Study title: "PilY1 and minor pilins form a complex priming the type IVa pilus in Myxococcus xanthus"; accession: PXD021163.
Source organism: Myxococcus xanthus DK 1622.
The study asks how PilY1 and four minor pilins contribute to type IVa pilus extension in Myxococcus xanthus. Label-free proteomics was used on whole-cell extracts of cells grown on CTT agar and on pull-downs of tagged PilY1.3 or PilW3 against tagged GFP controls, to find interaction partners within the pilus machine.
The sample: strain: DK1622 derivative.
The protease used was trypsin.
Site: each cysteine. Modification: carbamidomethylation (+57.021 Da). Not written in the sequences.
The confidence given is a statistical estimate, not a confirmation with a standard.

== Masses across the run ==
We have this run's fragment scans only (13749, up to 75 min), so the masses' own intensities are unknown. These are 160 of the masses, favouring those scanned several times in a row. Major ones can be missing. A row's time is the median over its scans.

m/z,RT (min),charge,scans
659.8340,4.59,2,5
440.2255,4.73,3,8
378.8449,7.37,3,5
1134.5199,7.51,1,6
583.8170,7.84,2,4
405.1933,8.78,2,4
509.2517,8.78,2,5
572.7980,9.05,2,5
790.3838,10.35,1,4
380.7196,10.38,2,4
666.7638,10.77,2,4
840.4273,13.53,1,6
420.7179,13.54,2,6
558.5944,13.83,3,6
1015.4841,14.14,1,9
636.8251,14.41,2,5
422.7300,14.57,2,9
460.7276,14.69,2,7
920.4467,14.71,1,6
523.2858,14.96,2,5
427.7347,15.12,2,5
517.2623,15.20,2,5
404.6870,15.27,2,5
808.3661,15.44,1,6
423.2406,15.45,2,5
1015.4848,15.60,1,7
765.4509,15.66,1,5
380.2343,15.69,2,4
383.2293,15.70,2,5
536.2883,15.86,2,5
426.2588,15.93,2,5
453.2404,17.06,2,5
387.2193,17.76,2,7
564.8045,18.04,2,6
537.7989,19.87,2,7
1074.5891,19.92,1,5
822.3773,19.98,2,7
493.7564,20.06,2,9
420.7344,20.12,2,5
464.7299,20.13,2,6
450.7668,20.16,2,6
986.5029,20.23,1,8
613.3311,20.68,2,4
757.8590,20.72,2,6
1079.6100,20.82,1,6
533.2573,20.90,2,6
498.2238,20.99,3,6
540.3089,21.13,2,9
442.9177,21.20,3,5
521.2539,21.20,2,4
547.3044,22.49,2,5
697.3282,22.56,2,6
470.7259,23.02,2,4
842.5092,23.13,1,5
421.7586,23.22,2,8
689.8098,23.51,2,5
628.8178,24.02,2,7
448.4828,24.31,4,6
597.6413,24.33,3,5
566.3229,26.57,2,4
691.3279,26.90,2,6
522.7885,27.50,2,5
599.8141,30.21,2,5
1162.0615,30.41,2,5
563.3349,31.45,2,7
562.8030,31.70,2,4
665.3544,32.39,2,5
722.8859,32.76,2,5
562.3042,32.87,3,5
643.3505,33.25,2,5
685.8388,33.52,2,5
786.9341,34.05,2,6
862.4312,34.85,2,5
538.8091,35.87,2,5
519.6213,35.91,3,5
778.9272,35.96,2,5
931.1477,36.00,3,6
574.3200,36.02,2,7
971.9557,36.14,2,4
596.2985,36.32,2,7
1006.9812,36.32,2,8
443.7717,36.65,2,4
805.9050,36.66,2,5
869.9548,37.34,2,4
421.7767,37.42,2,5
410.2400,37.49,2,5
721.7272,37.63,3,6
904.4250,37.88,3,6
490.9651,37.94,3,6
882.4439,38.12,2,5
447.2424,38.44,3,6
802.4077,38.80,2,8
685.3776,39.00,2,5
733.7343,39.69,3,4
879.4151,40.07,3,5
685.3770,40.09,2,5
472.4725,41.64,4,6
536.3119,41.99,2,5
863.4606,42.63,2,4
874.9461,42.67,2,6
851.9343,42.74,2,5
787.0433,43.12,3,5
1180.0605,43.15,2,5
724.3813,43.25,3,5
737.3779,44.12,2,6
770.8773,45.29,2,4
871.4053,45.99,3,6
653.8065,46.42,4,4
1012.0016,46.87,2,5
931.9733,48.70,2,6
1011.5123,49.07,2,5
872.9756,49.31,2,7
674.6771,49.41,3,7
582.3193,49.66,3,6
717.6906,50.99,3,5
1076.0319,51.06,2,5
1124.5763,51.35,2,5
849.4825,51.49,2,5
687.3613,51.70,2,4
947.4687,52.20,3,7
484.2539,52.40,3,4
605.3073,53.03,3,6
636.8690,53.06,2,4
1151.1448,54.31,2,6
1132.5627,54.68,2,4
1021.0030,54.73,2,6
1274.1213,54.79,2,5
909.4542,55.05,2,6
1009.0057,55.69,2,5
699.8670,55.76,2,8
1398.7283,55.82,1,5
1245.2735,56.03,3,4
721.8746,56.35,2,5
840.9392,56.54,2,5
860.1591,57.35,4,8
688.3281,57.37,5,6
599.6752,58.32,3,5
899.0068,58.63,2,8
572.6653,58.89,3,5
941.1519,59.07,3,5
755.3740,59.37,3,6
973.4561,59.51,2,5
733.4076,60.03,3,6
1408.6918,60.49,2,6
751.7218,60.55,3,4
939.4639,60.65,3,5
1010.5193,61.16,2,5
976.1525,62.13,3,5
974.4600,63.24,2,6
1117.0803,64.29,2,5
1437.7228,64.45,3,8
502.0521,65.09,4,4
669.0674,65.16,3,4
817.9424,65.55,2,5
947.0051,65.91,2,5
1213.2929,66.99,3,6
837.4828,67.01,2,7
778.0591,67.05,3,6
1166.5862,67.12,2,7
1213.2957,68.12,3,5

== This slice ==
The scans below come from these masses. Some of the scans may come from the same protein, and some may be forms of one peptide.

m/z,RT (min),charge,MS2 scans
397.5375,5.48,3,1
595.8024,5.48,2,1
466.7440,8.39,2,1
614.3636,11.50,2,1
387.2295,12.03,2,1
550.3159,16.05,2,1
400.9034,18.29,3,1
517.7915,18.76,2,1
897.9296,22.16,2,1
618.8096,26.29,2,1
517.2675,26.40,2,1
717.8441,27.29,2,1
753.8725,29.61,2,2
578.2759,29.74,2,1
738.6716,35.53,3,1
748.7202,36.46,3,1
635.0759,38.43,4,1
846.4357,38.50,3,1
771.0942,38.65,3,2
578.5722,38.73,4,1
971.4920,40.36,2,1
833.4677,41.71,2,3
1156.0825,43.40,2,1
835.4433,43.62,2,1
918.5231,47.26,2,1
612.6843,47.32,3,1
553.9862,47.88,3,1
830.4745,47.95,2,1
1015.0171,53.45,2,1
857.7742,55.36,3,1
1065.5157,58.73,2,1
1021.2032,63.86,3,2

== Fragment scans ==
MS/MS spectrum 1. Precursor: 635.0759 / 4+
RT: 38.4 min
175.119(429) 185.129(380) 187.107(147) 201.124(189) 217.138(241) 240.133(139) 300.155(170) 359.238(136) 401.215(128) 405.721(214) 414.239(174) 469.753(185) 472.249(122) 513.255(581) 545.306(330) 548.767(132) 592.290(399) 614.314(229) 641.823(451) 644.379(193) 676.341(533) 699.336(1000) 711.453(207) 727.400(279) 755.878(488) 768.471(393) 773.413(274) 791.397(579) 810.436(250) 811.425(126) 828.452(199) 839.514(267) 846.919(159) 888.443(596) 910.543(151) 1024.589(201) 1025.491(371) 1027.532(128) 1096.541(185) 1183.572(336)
Identified fragments: y_1 +R at 175.119, y_3 +LA at 359.238, y_5 +GE at 545.306, y_6 +V at 644.379, y_7 +E at 773.413, y_8 +D at 888.443, y_9 +H at 1025.491, y_9 2+ at 513.255, y_10 +A at 1096.541, y_10 2+ at 548.767, y_11 +S at 1183.572, y_11 2+ at 592.290, y_12 2+ +V at 641.823, y_13 2+ +D at 699.336, y_14 2+ +I at 755.878, y_15 2+ +A at 791.397, b_2 +IA at 185.129, b_6 at 614.314, b_7 +L at 727.400, b_8 +T at 828.452, b_10 +QA at 1027.532, y_16-NH3 2+ at 846.919, b_8-H2O at 810.436, b_8-NH3 at 811.425, b_8-H2O 2+ at 405.721, b_9-H2O 2+ at 469.753, internal VS at 187.107, internal AID at 300.155
Best match: IAEKGDLTQAIDVSAHDEVGELAR - secure, 99%
Source protein: Methyl-accepting chemotaxis protein (MXAN_0174, Q1DFW6)

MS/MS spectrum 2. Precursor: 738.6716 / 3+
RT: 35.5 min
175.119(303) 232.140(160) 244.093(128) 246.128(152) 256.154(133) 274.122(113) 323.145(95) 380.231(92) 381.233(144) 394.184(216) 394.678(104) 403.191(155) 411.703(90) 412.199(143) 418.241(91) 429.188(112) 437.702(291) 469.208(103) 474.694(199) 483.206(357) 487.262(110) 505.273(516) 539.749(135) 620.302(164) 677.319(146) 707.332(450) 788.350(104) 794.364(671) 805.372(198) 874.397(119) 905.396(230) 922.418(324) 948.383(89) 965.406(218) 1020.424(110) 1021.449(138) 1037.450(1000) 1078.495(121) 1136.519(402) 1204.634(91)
Identified fragments: y_1 +R at 175.119, y_2 +G at 232.140, y_4 +SV at 418.241, y_5 +S at 505.273, y_6 +D at 620.302, y_7 +S at 707.332, y_8 +S at 794.364, y_9 +Q at 922.418, y_10 +D at 1037.450, y_11 +V at 1136.519, b_3 +QGH at 323.145, b_4 +A at 394.184, b_6 +PW at 677.319, b_7 +Q at 805.372, b_7 2+ at 403.191, b_8 +C at 965.406, b_8 2+ at 483.206, b_9 +L at 1078.495, b_9 2+ at 539.749, y_5-H2O at 487.262, y_9-NH3 at 905.396, y_10-NH3 at 1020.424, b_7-NH3 at 788.350, b_7-NH3 2+ at 394.678, b_8-NH3 at 948.383, b_8-NH3 2+ at 474.694, internal DQ at 244.093, internal CL-CO at 246.128, internal CL at 274.122, internal PWQ at 412.199
Best match: QGHAPWQCLVDQSSDSSVGR - secure, 98%
Source protein: 5'-nucleotidase family protein (MXAN_2661, Q1D8Z3)

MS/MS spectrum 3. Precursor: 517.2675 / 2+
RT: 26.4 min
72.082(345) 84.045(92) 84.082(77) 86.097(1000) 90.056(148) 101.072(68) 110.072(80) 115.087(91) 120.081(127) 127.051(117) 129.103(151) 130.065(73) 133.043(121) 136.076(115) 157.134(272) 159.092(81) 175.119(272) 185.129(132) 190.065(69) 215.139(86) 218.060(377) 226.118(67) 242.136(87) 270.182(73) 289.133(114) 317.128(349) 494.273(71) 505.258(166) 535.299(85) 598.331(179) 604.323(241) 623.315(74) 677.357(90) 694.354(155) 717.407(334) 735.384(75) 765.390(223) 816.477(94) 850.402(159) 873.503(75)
Identified fragments: y_1 +R at 175.119, y_4 +CGI at 505.258, y_5 +V at 604.323, y_6 +I at 717.407, y_7 +V at 816.477, y_8 +G at 873.503, b_2 +CG at 218.060, b_3 +V at 317.128, a_1 at 133.043, a_2 at 190.065, a_3 at 289.133, internal GVI at 270.182, V immonium at 72.082, L/I immonium at 86.097
Best match: CGVIVCGIR - secure, 99%
Source protein: adenosine deaminase (add, Q1DC52)

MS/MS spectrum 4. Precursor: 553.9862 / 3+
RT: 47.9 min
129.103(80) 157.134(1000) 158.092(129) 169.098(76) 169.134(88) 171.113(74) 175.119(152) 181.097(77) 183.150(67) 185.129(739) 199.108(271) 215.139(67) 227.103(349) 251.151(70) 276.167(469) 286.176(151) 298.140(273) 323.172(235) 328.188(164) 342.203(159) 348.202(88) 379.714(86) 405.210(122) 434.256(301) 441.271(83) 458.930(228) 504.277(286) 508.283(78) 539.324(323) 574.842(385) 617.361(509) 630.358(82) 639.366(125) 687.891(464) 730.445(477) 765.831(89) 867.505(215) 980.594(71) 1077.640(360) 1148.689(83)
Identified fragments: y_1 +R at 175.119, y_2 +T at 276.167, y_3 +E at 405.210, y_4 +V at 504.277, y_5 +L at 617.361, y_6 +L at 730.445, y_7 +H at 867.505, y_7 2+ at 434.256, y_8 +L at 980.594, y_9 +P at 1077.640, y_9 2+ at 539.324, y_10 +A at 1148.689, y_10 2+ at 574.842, y_11 2+ +E at 639.366, y_12 2+ +P at 687.891, y_12 3+ at 458.930, b_2 +AL at 185.129, b_3 +T at 286.176, y_1-NH3 at 158.092, y_11-H2O 2+ at 630.358, a_2 at 157.134, internal AP at 169.098, internal TP-CO at 171.113, internal TP-H2O at 181.097, internal TP at 199.108, internal LT at 215.139, internal PE at 227.103, internal LH at 251.151, internal PEA at 298.140, internal LVE at 342.203, internal PLH at 348.202
Best match: ALTPEAPLHLLVETR - secure, 99%
Source protein: Alpha-amylase (MXAN_5374, Q1D1E9)

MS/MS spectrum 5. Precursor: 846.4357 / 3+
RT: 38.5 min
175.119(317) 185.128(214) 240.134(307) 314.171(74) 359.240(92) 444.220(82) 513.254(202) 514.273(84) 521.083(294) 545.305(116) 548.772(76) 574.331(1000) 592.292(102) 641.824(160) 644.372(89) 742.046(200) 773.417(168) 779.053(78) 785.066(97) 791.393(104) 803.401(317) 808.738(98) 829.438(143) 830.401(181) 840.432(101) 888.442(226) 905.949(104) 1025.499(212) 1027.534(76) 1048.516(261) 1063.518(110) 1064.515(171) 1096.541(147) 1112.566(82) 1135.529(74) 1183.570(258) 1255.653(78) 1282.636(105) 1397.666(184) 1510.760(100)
Same neutral mass as scan 1, at another charge and at about the same time. Shared peaks include scan 1's y_9, y_9 2+, y_10, y_10 2+, y_11, y_11 2+, y_12 2+ and y_15 2+.
Identified fragments: y_1 +R at 175.119, y_3 +LA at 359.240, y_5 +GE at 545.305, y_6 +V at 644.372, y_7 +E at 773.417, y_8 +D at 888.442, y_9 +H at 1025.499, y_9 2+ at 513.254, y_10 +A at 1096.541, y_10 2+ at 548.772, y_11 +S at 1183.570, y_11 2+ at 592.292, y_12 +V at 1282.636, y_12 2+ at 641.824, y_13 +D at 1397.666, y_14 +I at 1510.760, y_15 2+ +A at 791.393, y_17 2+ +TQ at 905.949, y_20 2+ +GDL at 1048.516, y_21 2+ +K at 1112.566, y_21 3+ at 742.046, y_23 3+ +AE at 808.738, b_2 +IA at 185.128, b_3 +E at 314.171, b_10 at 1027.534, b_10 2+ at 514.273, b_12 +ID at 1255.653, prec-H2O 3+ at 840.432
Best match: IAEKGDLTQAIDVSAHDEVGELAR - secure, 99%
Source protein: Methyl-accepting chemotaxis protein (MXAN_0174, Q1DFW6)

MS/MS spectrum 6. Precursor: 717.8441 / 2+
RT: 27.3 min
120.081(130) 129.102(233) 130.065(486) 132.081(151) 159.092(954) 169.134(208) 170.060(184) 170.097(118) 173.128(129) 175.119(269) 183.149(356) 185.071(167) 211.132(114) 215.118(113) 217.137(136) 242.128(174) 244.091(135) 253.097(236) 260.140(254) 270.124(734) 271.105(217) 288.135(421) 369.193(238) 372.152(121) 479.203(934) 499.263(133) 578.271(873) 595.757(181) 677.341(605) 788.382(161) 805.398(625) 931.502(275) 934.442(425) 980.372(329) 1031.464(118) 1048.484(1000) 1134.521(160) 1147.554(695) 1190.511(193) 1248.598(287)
Identified fragments: y_1 +R at 175.119, y_4 +GSC at 479.203, y_5 +V at 578.271, y_6 +V at 677.341, y_7 +Q at 805.398, y_8 +E at 934.442, y_9 +N at 1048.484, y_10 +V at 1147.554, y_11 +T at 1248.598, b_2 +WT at 288.135, y_9-NH3 at 1031.464, b_2-H2O at 270.124, b_3-H2O at 369.193, a_2 at 260.140, internal NE at 244.091, internal NEQ at 372.152, W immonium at 159.092
Best match: WTVNEQVVGSCR - secure, 99%
Source protein: 5'-nucleotidase family protein (MXAN_2661, Q1D8Z3)

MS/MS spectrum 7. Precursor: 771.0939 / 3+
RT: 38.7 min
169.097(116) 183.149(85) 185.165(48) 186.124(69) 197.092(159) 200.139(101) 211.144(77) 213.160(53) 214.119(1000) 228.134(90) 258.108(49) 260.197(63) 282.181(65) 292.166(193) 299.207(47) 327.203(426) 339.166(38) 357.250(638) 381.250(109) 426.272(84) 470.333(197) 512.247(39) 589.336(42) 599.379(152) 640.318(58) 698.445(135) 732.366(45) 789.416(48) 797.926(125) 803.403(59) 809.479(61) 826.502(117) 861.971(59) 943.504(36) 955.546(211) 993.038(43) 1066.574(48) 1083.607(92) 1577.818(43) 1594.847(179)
Identified fragments: y_2 +LK at 260.197, y_3 +P at 357.250, y_4 +L at 470.333, y_5 +E at 599.379, y_6 +V at 698.445, y_7 +Q at 826.502, y_8 +E at 955.546, y_9 +Q at 1083.607, y_15 at 1594.847, y_15 2+ at 797.926, y_16 2+ +K at 861.971, y_17 2+ +Y at 943.504, y_18 2+ +V at 993.038, b_2 +VN at 214.119, b_3 +I at 327.203, b_4 +V at 426.272, b_5 +Y at 589.336, y_7-NH3 at 809.479, y_9-NH3 at 1066.574, y_15-NH3 at 1577.818, y_15-NH3 2+ at 789.416, b_2-NH3 at 197.092, a_2 at 186.124, a_3 at 299.207, internal PA at 169.097, internal LP-CO at 183.149, internal IV-CO at 185.165, internal NI-CO at 200.139, internal LP at 211.144, internal IV at 213.160, internal NI at 228.134, internal QE at 258.108, internal YK at 292.166, internal PATGNA at 512.247
Best match: VNIVYKPATGNAQEQVELPLK - secure, 99%
Source protein: Type VI secretion system-associated protein (MXAN_4807, Q1D305)

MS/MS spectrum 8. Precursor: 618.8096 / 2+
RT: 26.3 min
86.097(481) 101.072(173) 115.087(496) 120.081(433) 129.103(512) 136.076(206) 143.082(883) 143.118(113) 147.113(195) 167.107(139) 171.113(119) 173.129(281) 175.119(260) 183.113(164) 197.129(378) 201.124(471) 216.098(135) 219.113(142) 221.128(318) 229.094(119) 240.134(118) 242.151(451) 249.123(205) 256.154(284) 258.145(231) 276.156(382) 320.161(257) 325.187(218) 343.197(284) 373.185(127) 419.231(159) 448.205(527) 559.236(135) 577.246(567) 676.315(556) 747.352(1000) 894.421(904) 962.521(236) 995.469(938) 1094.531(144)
Identified fragments: y_1 +K at 147.113, y_2 +E at 276.156, y_4 +GD at 448.205, y_5 +E at 577.246, y_6 +V at 676.315, y_7 +A at 747.352, y_8 +F at 894.421, y_9 +T at 995.469, y_10 +V at 1094.531, b_2 +AA at 143.082, b_3 +V at 242.151, b_4 +T at 343.197, y_1-H2O at 129.103, y_2-H2O at 258.145, y_5-H2O at 559.236, b_4-H2O at 325.187, a_2 at 115.087, internal AV-CO at 143.118, internal AV at 171.113, internal VT-CO at 173.129, internal VT-H2O at 183.113, internal VT at 201.124, internal FA at 219.113, internal TF-CO at 221.128, internal TF at 249.123, internal TFA at 320.161, internal AVTF at 419.231, F immonium at 120.081
Best match: AAVTFAVEGDEK - secure, 99%
Source protein: Methyl-accepting chemotaxis protein (MXAN_0174, Q1DFW6)

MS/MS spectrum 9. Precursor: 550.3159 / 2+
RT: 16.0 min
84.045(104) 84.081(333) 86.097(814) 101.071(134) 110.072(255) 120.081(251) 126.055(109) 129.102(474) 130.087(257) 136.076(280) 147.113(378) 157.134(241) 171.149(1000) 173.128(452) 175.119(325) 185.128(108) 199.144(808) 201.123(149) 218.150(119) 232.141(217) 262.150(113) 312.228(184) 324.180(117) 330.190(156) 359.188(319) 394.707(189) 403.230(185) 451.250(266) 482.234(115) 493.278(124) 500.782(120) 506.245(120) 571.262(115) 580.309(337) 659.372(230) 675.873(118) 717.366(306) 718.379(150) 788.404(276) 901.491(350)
Identified fragments: y_1 +K at 147.113, y_2 +A at 218.150, y_5 +GAF at 493.278, y_6 +S at 580.309, y_7 +H at 717.366, y_7 2+ at 359.188, y_8 +A at 788.404, y_8 2+ at 394.707, y_9 +L at 901.491, y_9 2+ at 451.250, y_10 2+ +V at 500.782, b_2 +VV at 199.144, b_3 +L at 312.228, y_1-H2O at 129.102, y_1-NH3 at 130.087, y_2-NH3 at 201.123, a_2 at 171.149, internal LA-CO at 157.134, internal LA at 185.128, K-NH3 immonium at 84.081, L/I immonium at 86.097, H immonium at 110.072, F immonium at 120.081
Best match: VVLAHSGAFAK - secure, 99%
Source protein: 5'-nucleotidase family protein (MXAN_2661, Q1D8Z3)

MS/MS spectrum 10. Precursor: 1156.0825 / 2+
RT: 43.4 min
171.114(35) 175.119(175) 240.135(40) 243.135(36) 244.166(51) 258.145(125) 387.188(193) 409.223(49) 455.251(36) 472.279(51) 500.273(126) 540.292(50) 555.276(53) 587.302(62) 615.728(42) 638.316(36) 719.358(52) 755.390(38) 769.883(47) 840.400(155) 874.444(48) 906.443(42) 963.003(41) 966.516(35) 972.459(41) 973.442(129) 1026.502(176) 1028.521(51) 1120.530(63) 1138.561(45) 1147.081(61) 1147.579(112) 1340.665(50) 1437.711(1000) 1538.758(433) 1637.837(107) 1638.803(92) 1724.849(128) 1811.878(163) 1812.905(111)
Identified fragments: y_1 +R at 175.119, y_4 +FFA at 540.292, y_8 at 840.400, y_10 +SV at 1026.502, y_13 +GKE at 1340.665, y_14 +P at 1437.711, y_14 2+ at 719.358, y_15 +T at 1538.758, y_15 2+ at 769.883, y_16 +V at 1637.837, y_17 +S at 1724.849, y_18 +S at 1811.878, y_18 2+ at 906.443, y_19 2+ +L at 963.003, b_3 +SGL at 258.145, b_4 +E at 387.188, b_5 +L at 500.273, b_6 +S at 587.302, b_9 +SVT at 874.444, b_11 +PG at 1028.521, b_3-H2O at 240.135, b_8-H2O at 755.390, a_5 at 472.279, prec-H2O 2+ at 1147.081, prec-NH3 2+ at 1147.579, internal GL at 171.114, internal LE at 243.135
Best match: SGLELSSVTPGKESVGGGEFFAR - secure, 99%
Source protein: PilO (pilO, Q306N4)

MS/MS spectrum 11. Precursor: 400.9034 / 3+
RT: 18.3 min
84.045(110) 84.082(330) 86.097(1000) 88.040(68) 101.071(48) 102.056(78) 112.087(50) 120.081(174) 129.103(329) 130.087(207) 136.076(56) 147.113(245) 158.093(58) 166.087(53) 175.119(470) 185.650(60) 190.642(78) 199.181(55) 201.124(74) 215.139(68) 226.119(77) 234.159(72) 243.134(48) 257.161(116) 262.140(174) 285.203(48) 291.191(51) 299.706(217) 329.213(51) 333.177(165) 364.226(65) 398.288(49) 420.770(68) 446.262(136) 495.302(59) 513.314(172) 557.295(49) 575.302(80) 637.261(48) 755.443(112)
Identified fragments: y_1 +K at 147.113, y_2 +D at 262.140, y_3 +A at 333.177, y_4 +L at 446.262, y_5 +E at 575.302, b_2 +RK at 285.203, b_3 +L at 398.288, b_4 +D at 513.314, b_4 2+ at 257.161, b_6 +LE at 755.443, y_1-H2O at 129.103, y_1-NH3 at 130.087, y_5-H2O at 557.295, b_3-H2O 2+ at 190.642, b_4-H2O at 495.302, internal LE-CO at 215.139, internal LE at 243.134, E-H2O immonium at 84.045, K-NH3 immonium at 84.082, L/I immonium at 86.097, D immonium at 88.040, E immonium at 102.056, R-NH3 immonium at 112.087
Best match: RKLDLELADK - secure, 99%
Source protein: PilO (pilO, Q306N4)

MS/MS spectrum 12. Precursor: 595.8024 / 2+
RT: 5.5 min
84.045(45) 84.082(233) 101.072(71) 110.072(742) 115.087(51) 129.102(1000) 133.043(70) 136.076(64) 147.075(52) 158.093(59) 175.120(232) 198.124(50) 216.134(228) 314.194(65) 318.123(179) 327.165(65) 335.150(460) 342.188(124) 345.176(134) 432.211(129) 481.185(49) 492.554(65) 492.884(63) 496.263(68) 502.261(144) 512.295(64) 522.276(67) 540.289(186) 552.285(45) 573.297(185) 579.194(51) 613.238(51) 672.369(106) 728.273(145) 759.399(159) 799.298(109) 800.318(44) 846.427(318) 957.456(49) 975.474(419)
Identified fragments: y_1 +R at 175.120, y_4 +PTE at 502.261, y_5 +A at 573.297, y_6 +V at 672.369, y_7 +S at 759.399, y_8 +S at 846.427, y_9 +E at 975.474, y_10 2+ +K at 552.285, b_2 +SK at 216.134, b_3 +E at 345.176, b_4 +S at 432.211, y_1-NH3 at 158.093, y_9-H2O at 957.456, b_2-H2O at 198.124, b_3-H2O at 327.165, E-H2O immonium at 84.045, K-NH3 immonium at 84.082
Best match: SKESSVAPTER - secure, 99%
Source protein: Type VI secretion system-associated protein (MXAN_4807, Q1D305)

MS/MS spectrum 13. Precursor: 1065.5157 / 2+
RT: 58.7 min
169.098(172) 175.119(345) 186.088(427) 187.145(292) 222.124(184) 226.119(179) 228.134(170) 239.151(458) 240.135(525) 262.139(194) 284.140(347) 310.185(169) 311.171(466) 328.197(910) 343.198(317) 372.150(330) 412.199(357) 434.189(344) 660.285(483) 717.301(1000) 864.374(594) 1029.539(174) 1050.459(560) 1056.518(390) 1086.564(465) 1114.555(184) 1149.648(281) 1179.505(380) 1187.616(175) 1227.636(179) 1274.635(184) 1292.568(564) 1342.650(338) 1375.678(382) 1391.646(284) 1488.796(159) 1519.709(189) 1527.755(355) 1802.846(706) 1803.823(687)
Identified fragments: y_2 +DK at 262.139, y_4 +GD at 434.189, y_6 +PE at 660.285, y_7 +G at 717.301, y_8 +F at 864.374, y_9 +W at 1050.459, y_10 +E at 1179.505, y_11 +L at 1292.568, y_12 +V at 1391.646, y_13 +Q at 1519.709, y_15 +PW at 1802.846, b_3 +QKA at 328.197, b_2-H2O at 239.151, b_2-NH3 at 240.135, b_3-H2O at 310.185, b_3-NH3 at 311.171, prec-H2O 2+ at 1056.518, internal AP at 169.098, internal QV at 228.134, internal PW at 284.140, internal PWQ at 412.199
Best match: QKAPWQVLEWFGPEGDDK - secure, 99%
Source protein: 5'-nucleotidase family protein (MXAN_2661, Q1D8Z3)

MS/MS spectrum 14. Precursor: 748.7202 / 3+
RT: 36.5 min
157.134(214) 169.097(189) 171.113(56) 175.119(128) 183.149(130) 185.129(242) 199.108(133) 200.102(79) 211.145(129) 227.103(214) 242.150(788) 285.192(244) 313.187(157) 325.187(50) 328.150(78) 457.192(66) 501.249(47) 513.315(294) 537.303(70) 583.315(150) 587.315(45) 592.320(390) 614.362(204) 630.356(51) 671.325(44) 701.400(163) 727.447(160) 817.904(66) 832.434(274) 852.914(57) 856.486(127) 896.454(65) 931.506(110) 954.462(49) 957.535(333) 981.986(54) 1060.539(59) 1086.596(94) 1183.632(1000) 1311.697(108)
Identified fragments: y_5 at 630.356, y_6 +A at 701.400, y_7 +M at 832.434, y_8 +V at 931.506, y_9 +E at 1060.539, y_14 2+ at 817.904, y_17 2+ +NVD at 981.986, b_2 +AP at 169.097, b_6-H2O at 592.320
Best match: APINVDKANFNEVMAQQNLK - probable, 90%
Source protein: Type VI secretion system-associated protein (MXAN_4807, Q1D305)

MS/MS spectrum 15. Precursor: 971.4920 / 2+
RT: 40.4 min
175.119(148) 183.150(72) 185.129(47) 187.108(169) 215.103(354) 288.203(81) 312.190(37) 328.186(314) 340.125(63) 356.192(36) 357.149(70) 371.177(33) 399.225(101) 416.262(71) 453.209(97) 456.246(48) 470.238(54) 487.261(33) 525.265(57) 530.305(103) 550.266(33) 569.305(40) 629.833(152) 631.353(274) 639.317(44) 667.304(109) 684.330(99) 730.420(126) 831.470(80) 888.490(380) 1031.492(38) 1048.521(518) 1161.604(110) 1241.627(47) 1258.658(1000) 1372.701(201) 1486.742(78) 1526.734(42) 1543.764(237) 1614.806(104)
Identified fragments: y_1 +R at 175.119, y_2 +L at 288.203, y_3 +Q at 416.262, y_4 +N at 530.305, y_5 +T at 631.353, y_6 +V at 730.420, y_7 +T at 831.470, y_8 +G at 888.490, y_9 +C at 1048.521, y_10 +I at 1161.604, y_11 +P at 1258.658, y_11 2+ at 629.833, y_12 +N at 1372.701, y_13 +N at 1486.742, y_14 +G at 1543.764, y_15 +A at 1614.806, b_2 +DV at 215.103, b_3 +L at 328.186, b_4 +A at 399.225, b_5 +G at 456.246, b_7 +NN at 684.330, b_15 at 1526.734, y_9-NH3 at 1031.492, y_11-NH3 at 1241.627, b_7-NH3 at 667.304, a_2 at 187.108, internal LA at 185.129, internal NQL at 356.192, internal AGNN at 357.149, internal PIC at 371.177
Best match: DVLAGNNPICGTVTNQLR - secure, 99%
Source protein: 5'-nucleotidase family protein (MXAN_2661, Q1D8Z3)

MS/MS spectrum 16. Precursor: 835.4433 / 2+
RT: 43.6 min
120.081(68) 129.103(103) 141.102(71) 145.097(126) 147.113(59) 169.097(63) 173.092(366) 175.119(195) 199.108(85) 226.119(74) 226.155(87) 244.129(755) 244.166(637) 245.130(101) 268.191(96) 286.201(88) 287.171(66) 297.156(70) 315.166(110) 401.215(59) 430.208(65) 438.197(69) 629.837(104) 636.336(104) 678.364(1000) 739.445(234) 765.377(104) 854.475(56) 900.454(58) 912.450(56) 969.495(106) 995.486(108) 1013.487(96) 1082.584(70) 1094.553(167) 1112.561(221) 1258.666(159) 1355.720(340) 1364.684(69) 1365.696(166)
Identified fragments: y_1 +K at 147.113, y_2 +P at 244.166, y_12 at 1258.666, y_12 2+ at 629.837, y_13 +P at 1355.720, y_13 2+ at 678.364, b_2 +TA at 173.092, b_3 +A at 244.129, b_4 +A at 315.166, y_1-H2O at 129.103, y_2-H2O at 226.155, b_3-H2O at 226.119, b_4-H2O at 297.156, a_2 at 145.097, a_4 at 287.171, internal AP-CO at 141.102, internal AP at 169.097, internal PPGAD at 438.197, F immonium at 120.081
Best match: TAAAPPGADVVEFTVPK - probable, 90%
Source protein: Endolytic murein transglycosylase (agmT, Q1CXZ8)

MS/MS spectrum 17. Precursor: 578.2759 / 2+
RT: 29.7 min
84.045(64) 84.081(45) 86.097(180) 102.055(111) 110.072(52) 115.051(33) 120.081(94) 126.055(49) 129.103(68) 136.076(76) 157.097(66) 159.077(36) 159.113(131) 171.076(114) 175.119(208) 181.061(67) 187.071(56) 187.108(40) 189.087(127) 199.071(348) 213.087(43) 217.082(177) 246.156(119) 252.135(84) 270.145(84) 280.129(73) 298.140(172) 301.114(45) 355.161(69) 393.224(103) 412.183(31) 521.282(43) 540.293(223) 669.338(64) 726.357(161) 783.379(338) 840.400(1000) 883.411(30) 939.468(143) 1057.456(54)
Against scan 10, the neutral mass is about 1155.61 Da lighter. Shared peaks include scan 10's y_1, y_4 and y_8.
Identified fragments: y_1 +R at 175.119, y_2 +A at 246.156, y_3 +F at 393.224, y_4 +F at 540.293, y_5 +E at 669.338, y_6 +G at 726.357, y_7 +G at 783.379, y_8 +G at 840.400, y_9 +V at 939.468, b_2 +ES at 217.082, b_2-H2O at 199.071, b_3-H2O at 298.140, b_4-H2O at 355.161, b_5-H2O at 412.183, a_1 at 102.055, a_2 at 189.087, internal GG at 115.051, internal VG-CO at 129.103, internal VG at 157.097, internal GE-CO at 159.077, internal SV-CO at 159.113, internal GE at 187.071, internal SV at 187.108, internal GGGE at 301.114, E-H2O immonium at 84.045, F immonium at 120.081
Best match: ESVGGGEFFAR - secure, 99%
Source protein: PilO (pilO, Q306N4)

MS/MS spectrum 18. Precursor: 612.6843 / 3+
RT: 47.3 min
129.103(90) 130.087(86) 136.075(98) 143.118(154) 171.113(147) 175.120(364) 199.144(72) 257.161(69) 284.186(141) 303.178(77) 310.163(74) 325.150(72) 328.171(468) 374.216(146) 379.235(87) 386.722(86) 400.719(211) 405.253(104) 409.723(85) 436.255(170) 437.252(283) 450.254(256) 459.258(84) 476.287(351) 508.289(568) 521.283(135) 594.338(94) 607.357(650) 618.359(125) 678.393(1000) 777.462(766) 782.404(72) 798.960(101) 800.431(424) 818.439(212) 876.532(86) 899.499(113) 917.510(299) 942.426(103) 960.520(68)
Identified fragments: y_1 +R at 175.120, y_3 +YV at 437.252, y_4 +A at 508.289, y_5 +V at 607.357, y_6 +A at 678.393, y_7 +V at 777.462, y_8 +V at 876.532, y_16 2+ at 798.960, b_7 at 618.359, b_11 at 960.520, y_2-NH3 at 257.161, internal VA-CO at 143.118, internal VA at 171.113, internal VV at 199.144, internal PPLA at 379.235, internal PPPL at 405.253, internal PPPLA at 476.287, Y immonium at 136.075
Best match: AAPPPLAPSGTVVAVAYVR - secure, 99%
Source protein: Alpha-amylase (MXAN_5374, Q1D1E9)

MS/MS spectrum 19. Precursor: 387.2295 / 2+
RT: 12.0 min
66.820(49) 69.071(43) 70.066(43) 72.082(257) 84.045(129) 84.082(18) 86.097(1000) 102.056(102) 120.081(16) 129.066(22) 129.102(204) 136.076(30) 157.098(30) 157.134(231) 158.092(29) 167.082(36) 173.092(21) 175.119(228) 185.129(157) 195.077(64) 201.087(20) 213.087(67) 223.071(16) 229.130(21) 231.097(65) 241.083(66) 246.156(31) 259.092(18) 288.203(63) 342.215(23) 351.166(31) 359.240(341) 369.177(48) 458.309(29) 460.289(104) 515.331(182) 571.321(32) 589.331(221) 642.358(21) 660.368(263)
Identified fragments: y_1 +R at 175.119, y_2 +A at 246.156, y_3 +L at 359.240, y_4 +T at 460.289, y_5 +E at 589.331, y_6 +A at 660.368, b_2 +IA at 185.129, y_1-NH3 at 158.092, y_2-NH3 at 229.130, y_3-NH3 at 342.215, y_5-H2O at 571.321, y_6-H2O at 642.358, a_2 at 157.134, internal AE-CO at 173.092, internal AE at 201.087, internal ET-H2O at 213.087, internal ET at 231.097, E-H2O immonium at 84.045, L/I immonium at 86.097, E immonium at 102.056
Best match: IAETLAR - probable, 95%
Source protein: Alpha-amylase (MXAN_5374, Q1D1E9)

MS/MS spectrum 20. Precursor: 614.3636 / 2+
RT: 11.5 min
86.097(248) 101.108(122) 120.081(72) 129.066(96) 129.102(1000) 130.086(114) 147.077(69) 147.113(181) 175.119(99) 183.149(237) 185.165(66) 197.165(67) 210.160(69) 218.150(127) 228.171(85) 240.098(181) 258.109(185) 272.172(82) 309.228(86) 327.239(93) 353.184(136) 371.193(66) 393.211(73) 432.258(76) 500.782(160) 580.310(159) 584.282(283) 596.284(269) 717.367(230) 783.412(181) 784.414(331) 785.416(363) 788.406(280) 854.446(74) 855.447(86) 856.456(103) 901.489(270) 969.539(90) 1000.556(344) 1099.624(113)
Compared with scan 9, this peptide measures about 128.10 Da heavier. Shared peaks include that scan's y_1, y_2, y_6, y_7, y_8, y_9 and y_10 2+. Shifted by that mass: that scan's b_2 to 327.239 (b_3 here).
Identified fragments: y_1 +K at 147.113, y_2 +A at 218.150, y_6 at 580.310, y_7 +H at 717.367, y_8 +A at 788.406, y_9 +L at 901.489, y_10 +V at 1000.556, y_10 2+ at 500.782, y_11 +V at 1099.624, b_2 +KV at 228.171, b_3 +V at 327.239, b_9 2+ at 432.258, y_1-H2O at 129.102, y_1-NH3 at 130.086, b_2-H2O at 210.160, b_3-H2O at 309.228, a_1 at 101.108, internal GA at 129.066, L/I immonium at 86.097, F immonium at 120.081
Best match: KVVLAHSGAFAK - secure, 99%
Source protein: 5'-nucleotidase family protein (MXAN_2661, Q1D8Z3)

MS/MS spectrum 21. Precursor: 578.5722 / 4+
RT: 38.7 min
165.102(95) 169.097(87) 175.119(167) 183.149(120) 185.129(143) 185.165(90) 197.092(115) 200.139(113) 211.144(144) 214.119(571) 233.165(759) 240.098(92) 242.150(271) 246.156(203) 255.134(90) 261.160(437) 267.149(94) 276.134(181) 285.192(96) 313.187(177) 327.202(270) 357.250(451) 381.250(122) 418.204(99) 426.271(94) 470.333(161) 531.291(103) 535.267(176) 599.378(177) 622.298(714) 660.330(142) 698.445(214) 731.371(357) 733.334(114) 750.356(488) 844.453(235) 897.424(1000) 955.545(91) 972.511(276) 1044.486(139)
Same neutral mass as scan 7, in a different charge state and at about the same time. The peaks in common include that scan's b_2, b_3, b_4, y_3, y_4, y_5, y_6 and y_8.
Identified fragments: y_3 +PLK at 357.250, y_4 +L at 470.333, y_5 +E at 599.378, y_6 +V at 698.445, y_8 +EQ at 955.545, b_2 +VN at 214.119, b_3 +I at 327.202, b_4 +V at 426.271, b_2-NH3 at 197.092
Best match: VNIVYKPATGNAQEQVELPLK - probable, 90%
Source protein: Type VI secretion system-associated protein (MXAN_4807, Q1D305)
Probable second peptide in the scan: LFFQSSCLR [z=2] - y_1 at 175.119, b_2 at 261.160, y_4 at 535.267, y_5 at 622.298, y_6 at 750.356, y_7 at 897.424

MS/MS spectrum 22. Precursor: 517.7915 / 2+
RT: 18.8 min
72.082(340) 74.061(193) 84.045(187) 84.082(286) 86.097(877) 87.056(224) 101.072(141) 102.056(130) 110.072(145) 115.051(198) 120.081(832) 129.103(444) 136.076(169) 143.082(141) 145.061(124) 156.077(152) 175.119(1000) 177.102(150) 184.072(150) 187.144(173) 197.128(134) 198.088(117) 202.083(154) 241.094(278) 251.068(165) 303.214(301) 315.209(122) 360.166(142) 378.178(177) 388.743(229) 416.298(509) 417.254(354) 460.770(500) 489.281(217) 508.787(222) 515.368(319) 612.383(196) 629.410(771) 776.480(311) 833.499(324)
Identified fragments: y_1 +R at 175.119, y_2 +K at 303.214, y_3 +L at 416.298, y_4 +V at 515.368, y_5 +N at 629.410, y_5 2+ at 315.209, y_6 +F at 776.480, y_6 2+ at 388.743, y_7 +G at 833.499, y_7 2+ at 417.254, y_8 2+ +S at 460.770, y_9 2+ +G at 489.281, b_2 +GG at 115.051, b_3 +S at 202.083, y_5-NH3 at 612.383, b_3-H2O at 184.072, b_4-H2O at 241.094, a_2 at 87.056, prec-H2O 2+ at 508.787, internal GS at 145.061, V immonium at 72.082, K-NH3 immonium at 84.082, L/I immonium at 86.097, F immonium at 120.081
Best match: GGSGFNVLKR - secure, 99%
Source protein: 5'-nucleotidase family protein (MXAN_2661, Q1D8Z3)

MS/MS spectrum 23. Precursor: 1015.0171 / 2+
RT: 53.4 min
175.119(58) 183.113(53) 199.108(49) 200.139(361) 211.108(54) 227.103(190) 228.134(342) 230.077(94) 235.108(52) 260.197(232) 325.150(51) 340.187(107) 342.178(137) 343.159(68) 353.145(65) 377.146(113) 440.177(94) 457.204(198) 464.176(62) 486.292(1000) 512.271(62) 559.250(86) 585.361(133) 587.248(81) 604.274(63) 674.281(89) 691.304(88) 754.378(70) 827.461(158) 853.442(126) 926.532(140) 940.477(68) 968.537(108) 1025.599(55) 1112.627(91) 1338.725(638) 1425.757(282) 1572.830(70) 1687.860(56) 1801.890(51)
Identified fragments: y_2 +LK at 260.197, y_4 +PE at 486.292, y_5 +V at 585.361, y_7 +NQ at 827.461, y_8 +V at 926.532, y_9 +V at 1025.599, y_10 +S at 1112.627, y_12 +PE at 1338.725, y_13 +S at 1425.757, y_14 +F at 1572.830, y_15 +D at 1687.860, y_16 +N at 1801.890, b_2 +NL at 228.134, b_3 +N at 342.178, b_4 +D at 457.204, b_5 +F at 604.274, b_6 +S at 691.304, b_2-NH3 at 211.108, b_3-NH3 at 325.150, b_4-NH3 at 440.177, b_5-NH3 at 587.248, b_6-NH3 at 674.281, a_2 at 200.139, internal PE-CO at 199.108, internal PE at 227.103, internal ND at 230.077, internal FS at 235.108, internal PEL at 340.187, internal LND at 343.159, internal NDF at 377.146, internal NDFS at 464.176, internal PESVV at 512.271
Best match: NLNDFSPESVVNQVPELK - secure, 99%
Source protein: Type VI secretion system-associated protein (MXAN_4807, Q1D305)

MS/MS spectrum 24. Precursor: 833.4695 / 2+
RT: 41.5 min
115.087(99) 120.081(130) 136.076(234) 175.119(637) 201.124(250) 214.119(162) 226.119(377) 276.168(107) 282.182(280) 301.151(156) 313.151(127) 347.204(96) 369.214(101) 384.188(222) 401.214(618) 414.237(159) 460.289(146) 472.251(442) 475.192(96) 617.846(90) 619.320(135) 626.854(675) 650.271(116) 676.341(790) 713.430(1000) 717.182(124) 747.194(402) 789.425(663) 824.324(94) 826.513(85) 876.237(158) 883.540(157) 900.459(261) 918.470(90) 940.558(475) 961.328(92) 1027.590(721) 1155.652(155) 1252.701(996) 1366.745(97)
Identified fragments: y_1 +R at 175.119, y_2 +T at 276.168, y_3 +A at 347.204, y_4 +L at 460.289, y_7 +PGV at 713.430, y_8 +L at 826.513, y_9 +G at 883.540, y_10 +G at 940.558, y_11 +S at 1027.590, y_12 +Q at 1155.652, y_13 +P at 1252.701, y_13 2+ at 626.854, y_14 +N at 1366.745, b_2 +LS at 201.124, b_4 +VN at 414.237, y_13-H2O 2+ at 617.846, b_3-H2O at 282.182, internal VN at 214.119, internal PQ at 226.119, internal SVN at 301.151, internal PQS at 313.151
Best match: LSVNPQSGGLPGVLATR - probable, 90%
Source protein: TonB-dependent transporter Oar (oar, P38370)

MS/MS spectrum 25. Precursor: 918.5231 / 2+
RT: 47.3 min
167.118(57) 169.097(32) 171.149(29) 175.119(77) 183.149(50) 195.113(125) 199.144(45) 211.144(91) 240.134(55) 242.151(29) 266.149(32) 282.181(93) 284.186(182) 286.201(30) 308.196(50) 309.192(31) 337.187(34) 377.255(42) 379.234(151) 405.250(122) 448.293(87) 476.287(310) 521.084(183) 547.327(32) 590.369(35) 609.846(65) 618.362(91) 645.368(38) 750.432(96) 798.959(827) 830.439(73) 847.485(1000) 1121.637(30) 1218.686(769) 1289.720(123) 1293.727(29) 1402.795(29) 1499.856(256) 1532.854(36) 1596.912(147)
Same neutral mass as scan 18, at another charge and at about the same time. The peaks in common include that scan's b_7, y_1 and y_16 2+.
Identified fragments: y_1 +R at 175.119, y_11 at 1121.637, y_12 +P at 1218.686, y_12 2+ at 609.846, y_13 +A at 1289.720, y_13 2+ at 645.368, y_14 +L at 1402.795, y_15 +P at 1499.856, y_15 2+ at 750.432, y_16 +P at 1596.912, y_16 2+ at 798.959, y_17 2+ +P at 847.485, b_3 +AAP at 240.134, b_4 +P at 337.187, b_6 +PL at 547.327, b_7 +A at 618.362, a_4 at 309.192, a_7 at 590.369, internal PP-CO at 167.118, internal AP at 169.097, internal VV-CO at 171.149, internal PL-CO at 183.149, internal PP at 195.113, internal VV at 199.144, internal PL at 211.144, internal AVA at 242.151, internal APP at 266.149, internal PLA at 282.181, internal PPL at 308.196, internal PPLA at 379.234, internal PPPL at 405.250, internal PPPLA at 476.287
Best match: AAPPPLAPSGTVVAVAYVR - probable, 90%
Source protein: Alpha-amylase (MXAN_5374, Q1D1E9)

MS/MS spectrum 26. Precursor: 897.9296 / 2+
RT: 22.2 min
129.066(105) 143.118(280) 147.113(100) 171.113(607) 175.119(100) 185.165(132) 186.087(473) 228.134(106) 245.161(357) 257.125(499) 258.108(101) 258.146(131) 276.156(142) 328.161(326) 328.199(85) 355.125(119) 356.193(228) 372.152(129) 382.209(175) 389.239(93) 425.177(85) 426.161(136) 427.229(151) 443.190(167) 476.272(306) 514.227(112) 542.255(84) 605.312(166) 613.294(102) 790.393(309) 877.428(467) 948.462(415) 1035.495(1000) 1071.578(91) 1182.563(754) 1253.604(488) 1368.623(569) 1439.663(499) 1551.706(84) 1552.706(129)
Identified fragments: y_1 +K at 147.113, y_2 +E at 276.156, y_3 +I at 389.239, y_4 +S at 476.272, y_5 +E at 605.312, y_7 +GQ at 790.393, y_8 +S at 877.428, y_9 +A at 948.462, y_10 +S at 1035.495, y_11 +F at 1182.563, y_12 +A at 1253.604, y_13 +D at 1368.623, y_14 +A at 1439.663, b_2 +VA at 171.113, b_3 +G at 228.134, b_4 +Q at 356.193, b_5 +A at 427.229, b_6 +D at 542.255, b_7 +A at 613.294, y_2-H2O at 258.146, a_2 at 143.118, a_4 at 328.199, internal AG at 129.066, internal GQ at 186.087, internal AGQ at 257.125, internal QE at 258.108, internal AGQA at 328.161, internal GQAD at 372.152
Best match: VAGQADAFSASGQESIEK - secure, 99%
Source protein: Methyl-accepting chemotaxis protein (MXAN_0174, Q1DFW6)

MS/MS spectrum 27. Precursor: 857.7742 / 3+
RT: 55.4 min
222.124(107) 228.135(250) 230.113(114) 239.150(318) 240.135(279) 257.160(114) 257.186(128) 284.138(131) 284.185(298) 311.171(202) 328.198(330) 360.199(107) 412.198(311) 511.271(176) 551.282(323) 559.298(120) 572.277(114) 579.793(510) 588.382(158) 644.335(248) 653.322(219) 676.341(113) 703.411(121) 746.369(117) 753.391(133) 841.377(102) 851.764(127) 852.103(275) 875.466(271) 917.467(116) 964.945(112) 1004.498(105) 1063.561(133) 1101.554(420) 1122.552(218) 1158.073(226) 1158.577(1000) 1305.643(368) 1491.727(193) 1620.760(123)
Against scan 13, this peptide measures about 441.28 Da heavier. Shared peaks include scan 13's b_3. Shifted by that mass: scan 13's y_2 to 703.411 (y_6 here), y_4 to 875.466 (y_8 here), y_6 to 1101.554 (y_10 here), y_7 to 1158.577 (y_11 here), y_8 to 1305.643 (y_12 here).
Identified fragments: y_5 at 588.382, y_6 +D at 703.411, y_8 +GD at 875.466, y_9 +E at 1004.498, y_10 +P at 1101.554, y_10 2+ at 551.282, y_11 +G at 1158.577, y_11 2+ at 579.793, y_12 +F at 1305.643, y_12 2+ at 653.322, y_13 +W at 1491.727, y_13 2+ at 746.369, y_14 +E at 1620.760, y_19 2+ at 1122.552, y_20 2+ +A at 1158.073, b_2 +QK at 257.160, b_3 +A at 328.198, b_2-H2O at 239.150, b_2-NH3 at 240.135, b_3-NH3 at 311.171, b_9-NH3 at 1063.561, prec-H2O 3+ at 851.764, prec-NH3 3+ at 852.103, internal QV at 228.135, internal PW at 284.138, internal PWQ at 412.198, internal PWQVLE at 753.391
Best match: QKAPWQVLEWFGPEGDDKSVVR - secure, 99%
Source protein: 5'-nucleotidase family protein (MXAN_2661, Q1D8Z3)

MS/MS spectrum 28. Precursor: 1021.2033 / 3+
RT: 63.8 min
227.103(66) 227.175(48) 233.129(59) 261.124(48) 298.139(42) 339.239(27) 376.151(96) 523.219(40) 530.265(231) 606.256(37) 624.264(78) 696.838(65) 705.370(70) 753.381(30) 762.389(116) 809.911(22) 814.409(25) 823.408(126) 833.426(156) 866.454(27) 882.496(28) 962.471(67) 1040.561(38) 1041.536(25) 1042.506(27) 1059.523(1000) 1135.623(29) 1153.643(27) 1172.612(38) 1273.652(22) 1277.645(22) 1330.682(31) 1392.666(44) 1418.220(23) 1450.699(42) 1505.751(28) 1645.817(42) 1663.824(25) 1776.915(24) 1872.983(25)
Identified fragments: y_7 at 705.370, y_8 +G at 762.389, y_9 +A at 833.426, y_10 +E at 962.471, y_11 +P at 1059.523, y_11 2+ at 530.265, y_12 +I at 1172.612, y_13 +T at 1273.652, y_14 +G at 1330.682, y_27 2+ at 1418.220, b_2 +LI at 227.175, y_11-NH3 at 1042.506, b_17-NH3 at 1872.983, internal PE at 227.103, internal PY-CO at 233.129, internal PY at 261.124, internal PEA at 298.139, internal PLK at 339.239, internal PYD at 376.151, internal PYDF at 523.219, internal PYDFT at 624.264
Best match: LIPYDFTPLKTDVDLGTIPEAGPFGGATR - probable, 90%
Source protein: 5'-nucleotidase family protein (MXAN_2661, Q1D8Z3)

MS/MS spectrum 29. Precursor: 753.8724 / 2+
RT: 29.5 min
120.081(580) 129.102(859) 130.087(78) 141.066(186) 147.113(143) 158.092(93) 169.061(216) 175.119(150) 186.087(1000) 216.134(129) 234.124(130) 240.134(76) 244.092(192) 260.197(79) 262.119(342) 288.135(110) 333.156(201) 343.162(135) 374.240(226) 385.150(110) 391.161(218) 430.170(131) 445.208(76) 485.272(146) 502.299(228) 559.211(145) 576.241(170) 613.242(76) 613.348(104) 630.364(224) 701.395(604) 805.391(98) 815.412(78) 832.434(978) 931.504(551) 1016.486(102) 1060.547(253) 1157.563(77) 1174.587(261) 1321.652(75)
Against scan 14, the neutral mass is about 737.41 Da lighter. Recurring here: scan 14's y_6, y_7, y_8 and y_9.
Identified fragments: y_1 +K at 147.113, y_2 +L at 260.197, y_3 +N at 374.240, y_4 +Q at 502.299, y_6 +AQ at 701.395, y_7 +M at 832.434, y_8 +V at 931.504, y_9 +E at 1060.547, y_10 +N at 1174.587, y_11 +F at 1321.652, b_2 +AN at 186.087, b_3 +F at 333.156, b_5 +NE at 576.241, y_1-H2O at 129.102, y_1-NH3 at 130.087, y_4-NH3 at 485.272, y_7-NH3 at 815.412, y_10-NH3 at 1157.563, b_2-NH3 at 169.061, b_4-NH3 at 430.170, b_5-NH3 at 559.211, a_2 at 158.092, internal NF-CO at 234.124, internal NE at 244.092, internal NF at 262.119, internal NEV at 343.162, internal FNE at 391.161, F immonium at 120.081
Best match: ANFNEVMAQQNLK - secure, 99%
Source protein: Type VI secretion system-associated protein (MXAN_4807, Q1D305)

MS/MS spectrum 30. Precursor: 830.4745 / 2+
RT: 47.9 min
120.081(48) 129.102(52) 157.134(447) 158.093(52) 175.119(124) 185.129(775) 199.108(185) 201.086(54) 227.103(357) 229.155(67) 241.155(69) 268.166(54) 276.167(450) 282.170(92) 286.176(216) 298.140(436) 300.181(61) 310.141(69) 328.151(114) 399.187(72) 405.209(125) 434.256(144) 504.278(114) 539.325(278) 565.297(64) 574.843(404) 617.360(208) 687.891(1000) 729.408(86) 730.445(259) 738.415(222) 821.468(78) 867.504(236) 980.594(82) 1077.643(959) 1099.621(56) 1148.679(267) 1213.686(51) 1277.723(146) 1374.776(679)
The same neutral mass as scan 4, at another charge and at about the same time. Shared peaks include scan 4's y_7, y_7 2+, y_8, y_9, y_9 2+, y_10, y_10 2+ and y_12 2+.
Identified fragments: y_1 +R at 175.119, y_2 +T at 276.167, y_3 +E at 405.209, y_4 +V at 504.278, y_5 +L at 617.360, y_6 +L at 730.445, y_7 +H at 867.504, y_7 2+ at 434.256, y_8 +L at 980.594, y_9 +P at 1077.643, y_9 2+ at 539.325, y_10 +A at 1148.679, y_10 2+ at 574.843, y_11 +E at 1277.723, y_12 +P at 1374.776, y_12 2+ at 687.891, y_13 2+ +T at 738.415, b_2 +AL at 185.129, b_3 +T at 286.176, y_1-NH3 at 158.093, y_13-H2O 2+ at 729.408, b_3-H2O at 268.166, b_6-H2O at 565.297, a_2 at 157.134, prec-H2O 2+ at 821.468, internal TP at 199.108, internal EA at 201.086, internal PE at 227.103, internal PEA at 298.140, internal TPE-H2O at 310.141, internal TPE at 328.151, internal TPEA at 399.187
Best match: ALTPEAPLHLLVETR - secure, 99%
Source protein: Alpha-amylase (MXAN_5374, Q1D1E9)

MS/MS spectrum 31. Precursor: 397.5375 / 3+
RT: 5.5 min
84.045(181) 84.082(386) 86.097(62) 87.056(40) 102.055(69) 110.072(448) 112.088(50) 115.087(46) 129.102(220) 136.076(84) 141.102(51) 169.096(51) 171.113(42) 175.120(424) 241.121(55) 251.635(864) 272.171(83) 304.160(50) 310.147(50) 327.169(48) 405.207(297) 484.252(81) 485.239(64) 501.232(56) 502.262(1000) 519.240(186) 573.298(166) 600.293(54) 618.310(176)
Same neutral mass as scan 12, in a different charge state and at about the same time. Recurring here: that scan's y_1, y_4 and y_5.
Identified fragments: y_1 +R at 175.120, y_2 +E at 304.160, y_3 +T at 405.207, y_4 +P at 502.262, y_4 2+ at 251.635, y_5 +A at 573.298, b_5 at 519.240, b_6 +V at 618.310, y_4-H2O at 484.252, y_4-NH3 at 485.239, b_3-H2O at 327.169, b_5-H2O at 501.232, b_6-H2O at 600.293, internal AP-CO at 141.102, internal AP at 169.096, internal VA at 171.113, E-H2O immonium at 84.045, K-NH3 immonium at 84.082, E immonium at 102.055, R-NH3 immonium at 112.088
Best match: SKESSVAPTER - secure, 99%
Source protein: Type VI secretion system-associated protein (MXAN_4807, Q1D305)

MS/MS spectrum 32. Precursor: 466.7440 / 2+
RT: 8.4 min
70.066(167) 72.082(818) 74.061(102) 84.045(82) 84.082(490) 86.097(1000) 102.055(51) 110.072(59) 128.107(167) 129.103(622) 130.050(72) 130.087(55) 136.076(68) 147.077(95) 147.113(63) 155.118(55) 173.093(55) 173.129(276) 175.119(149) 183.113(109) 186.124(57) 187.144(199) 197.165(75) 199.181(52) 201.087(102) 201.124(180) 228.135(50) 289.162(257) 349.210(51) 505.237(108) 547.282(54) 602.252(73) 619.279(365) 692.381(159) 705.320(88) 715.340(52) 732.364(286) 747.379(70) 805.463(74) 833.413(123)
Identified fragments: y_1 +R at 175.119, y_2 +N at 289.162, y_4 +TD at 505.237, y_5 +N at 619.279, y_6 +I at 732.364, y_7 +T at 833.413, b_2 +VT at 201.124, y_5-NH3 at 602.252, y_6-NH3 at 715.340, b_2-H2O at 183.113, a_2 at 173.129, internal IN at 228.135, V immonium at 72.082, T immonium at 74.061, L/I immonium at 86.097
Best match: VTINTDNR - secure, 99%
Source protein: adenosine deaminase (add, Q1DC52)

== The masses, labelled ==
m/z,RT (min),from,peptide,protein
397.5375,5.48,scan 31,SKESSVAPTER,Type VI secretion system-associated protein (Q1D305)
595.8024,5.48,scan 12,SKESSVAPTER,Type VI secretion system-associated protein (Q1D305)
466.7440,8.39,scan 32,VTINTDNR,add
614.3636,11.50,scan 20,KVVLAHSGAFAK,5'-nucleotidase family protein (Q1D8Z3)
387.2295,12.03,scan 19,IAETLAR,Alpha-amylase (Q1D1E9)
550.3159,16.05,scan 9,VVLAHSGAFAK,5'-nucleotidase family protein (Q1D8Z3)
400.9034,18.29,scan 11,RKLDLELADK,pilO
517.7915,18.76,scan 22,GGSGFNVLKR,5'-nucleotidase family protein (Q1D8Z3)
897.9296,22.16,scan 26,VAGQADAFSASGQESIEK,Methyl-accepting chemotaxis protein (Q1DFW6)
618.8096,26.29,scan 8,AAVTFAVEGDEK,Methyl-accepting chemotaxis protein (Q1DFW6)
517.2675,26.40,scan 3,CGVIVCGIR,add
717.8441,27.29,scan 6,WTVNEQVVGSCR,5'-nucleotidase family protein (Q1D8Z3)
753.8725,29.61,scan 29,ANFNEVMAQQNLK,Type VI secretion system-associated protein (Q1D305)
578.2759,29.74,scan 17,ESVGGGEFFAR,pilO
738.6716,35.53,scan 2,QGHAPWQCLVDQSSDSSVGR,5'-nucleotidase family protein (Q1D8Z3)
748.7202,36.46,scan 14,APINVDKANFNEVMAQQNLK,Type VI secretion system-associated protein (Q1D305)
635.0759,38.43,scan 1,IAEKGDLTQAIDVSAHDEVGELAR,Methyl-accepting chemotaxis protein (Q1DFW6)
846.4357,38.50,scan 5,IAEKGDLTQAIDVSAHDEVGELAR,Methyl-accepting chemotaxis protein (Q1DFW6)
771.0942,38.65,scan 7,VNIVYKPATGNAQEQVELPLK,Type VI secretion system-associated protein (Q1D305)
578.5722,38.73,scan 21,VNIVYKPATGNAQEQVELPLK,Type VI secretion system-associated protein (Q1D305)
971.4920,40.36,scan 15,DVLAGNNPICGTVTNQLR,5'-nucleotidase family protein (Q1D8Z3)
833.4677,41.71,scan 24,LSVNPQSGGLPGVLATR,oar
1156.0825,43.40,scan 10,SGLELSSVTPGKESVGGGEFFAR,pilO
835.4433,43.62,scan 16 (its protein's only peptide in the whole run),TAAAPPGADVVEFTVPK,agmT (rests on one peptide)
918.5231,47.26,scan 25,AAPPPLAPSGTVVAVAYVR,Alpha-amylase (Q1D1E9)
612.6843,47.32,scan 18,AAPPPLAPSGTVVAVAYVR,Alpha-amylase (Q1D1E9)
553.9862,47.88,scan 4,ALTPEAPLHLLVETR,Alpha-amylase (Q1D1E9)
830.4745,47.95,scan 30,ALTPEAPLHLLVETR,Alpha-amylase (Q1D1E9)
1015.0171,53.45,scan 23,NLNDFSPESVVNQVPELK,Type VI secretion system-associated protein (Q1D305)
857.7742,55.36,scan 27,QKAPWQVLEWFGPEGDDKSVVR,5'-nucleotidase family protein (Q1D8Z3)
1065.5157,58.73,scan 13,QKAPWQVLEWFGPEGDDK,5'-nucleotidase family protein (Q1D8Z3)
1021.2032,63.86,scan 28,LIPYDFTPLKTDVDLGTIPEAGPFGGATR,5'-nucleotidase family protein (Q1D8Z3)

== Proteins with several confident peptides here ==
- Scans 1, 5, 8 and 26: 3 peptides of Methyl-accepting chemotaxis protein (MXAN_0174, Q1DFW6). These scans cover residues 121-132, 216-239 and 314-331 of its 530 residues.
- Scans 2, 6, 9, 13, 15, 20, 22, 27 and 28: 9 peptides of 5'-nucleotidase family protein (MXAN_2661, Q1D8Z3). These scans cover residues 47-75, 266-287, 321-332, 570-589, 622-631, 680-691 and 752-769 of its 794 residues.
- Scans 3 and 32: 2 peptides of adenosine deaminase (add, Q1DC52). These scans cover residues 136-144 and 276-283 of its 355 residues.
- Scans 4, 18, 19, 25 and 30: 3 peptides of Alpha-amylase (MXAN_5374, Q1D1E9). These scans cover residues 29-47, 67-73 and 105-119 of its 789 residues.
- Scans 7, 12, 14, 21, 23, 29 and 31: 5 peptides of Type VI secretion system-associated protein (MXAN_4807, Q1D305). These scans cover residues 2-33, 53-72 and 97-114 of its 164 residues.
- Scans 10, 11 and 17: 3 peptides of PilO (pilO, Q306N4). These scans cover residues 51-60 and 108-130 of its 205 residues.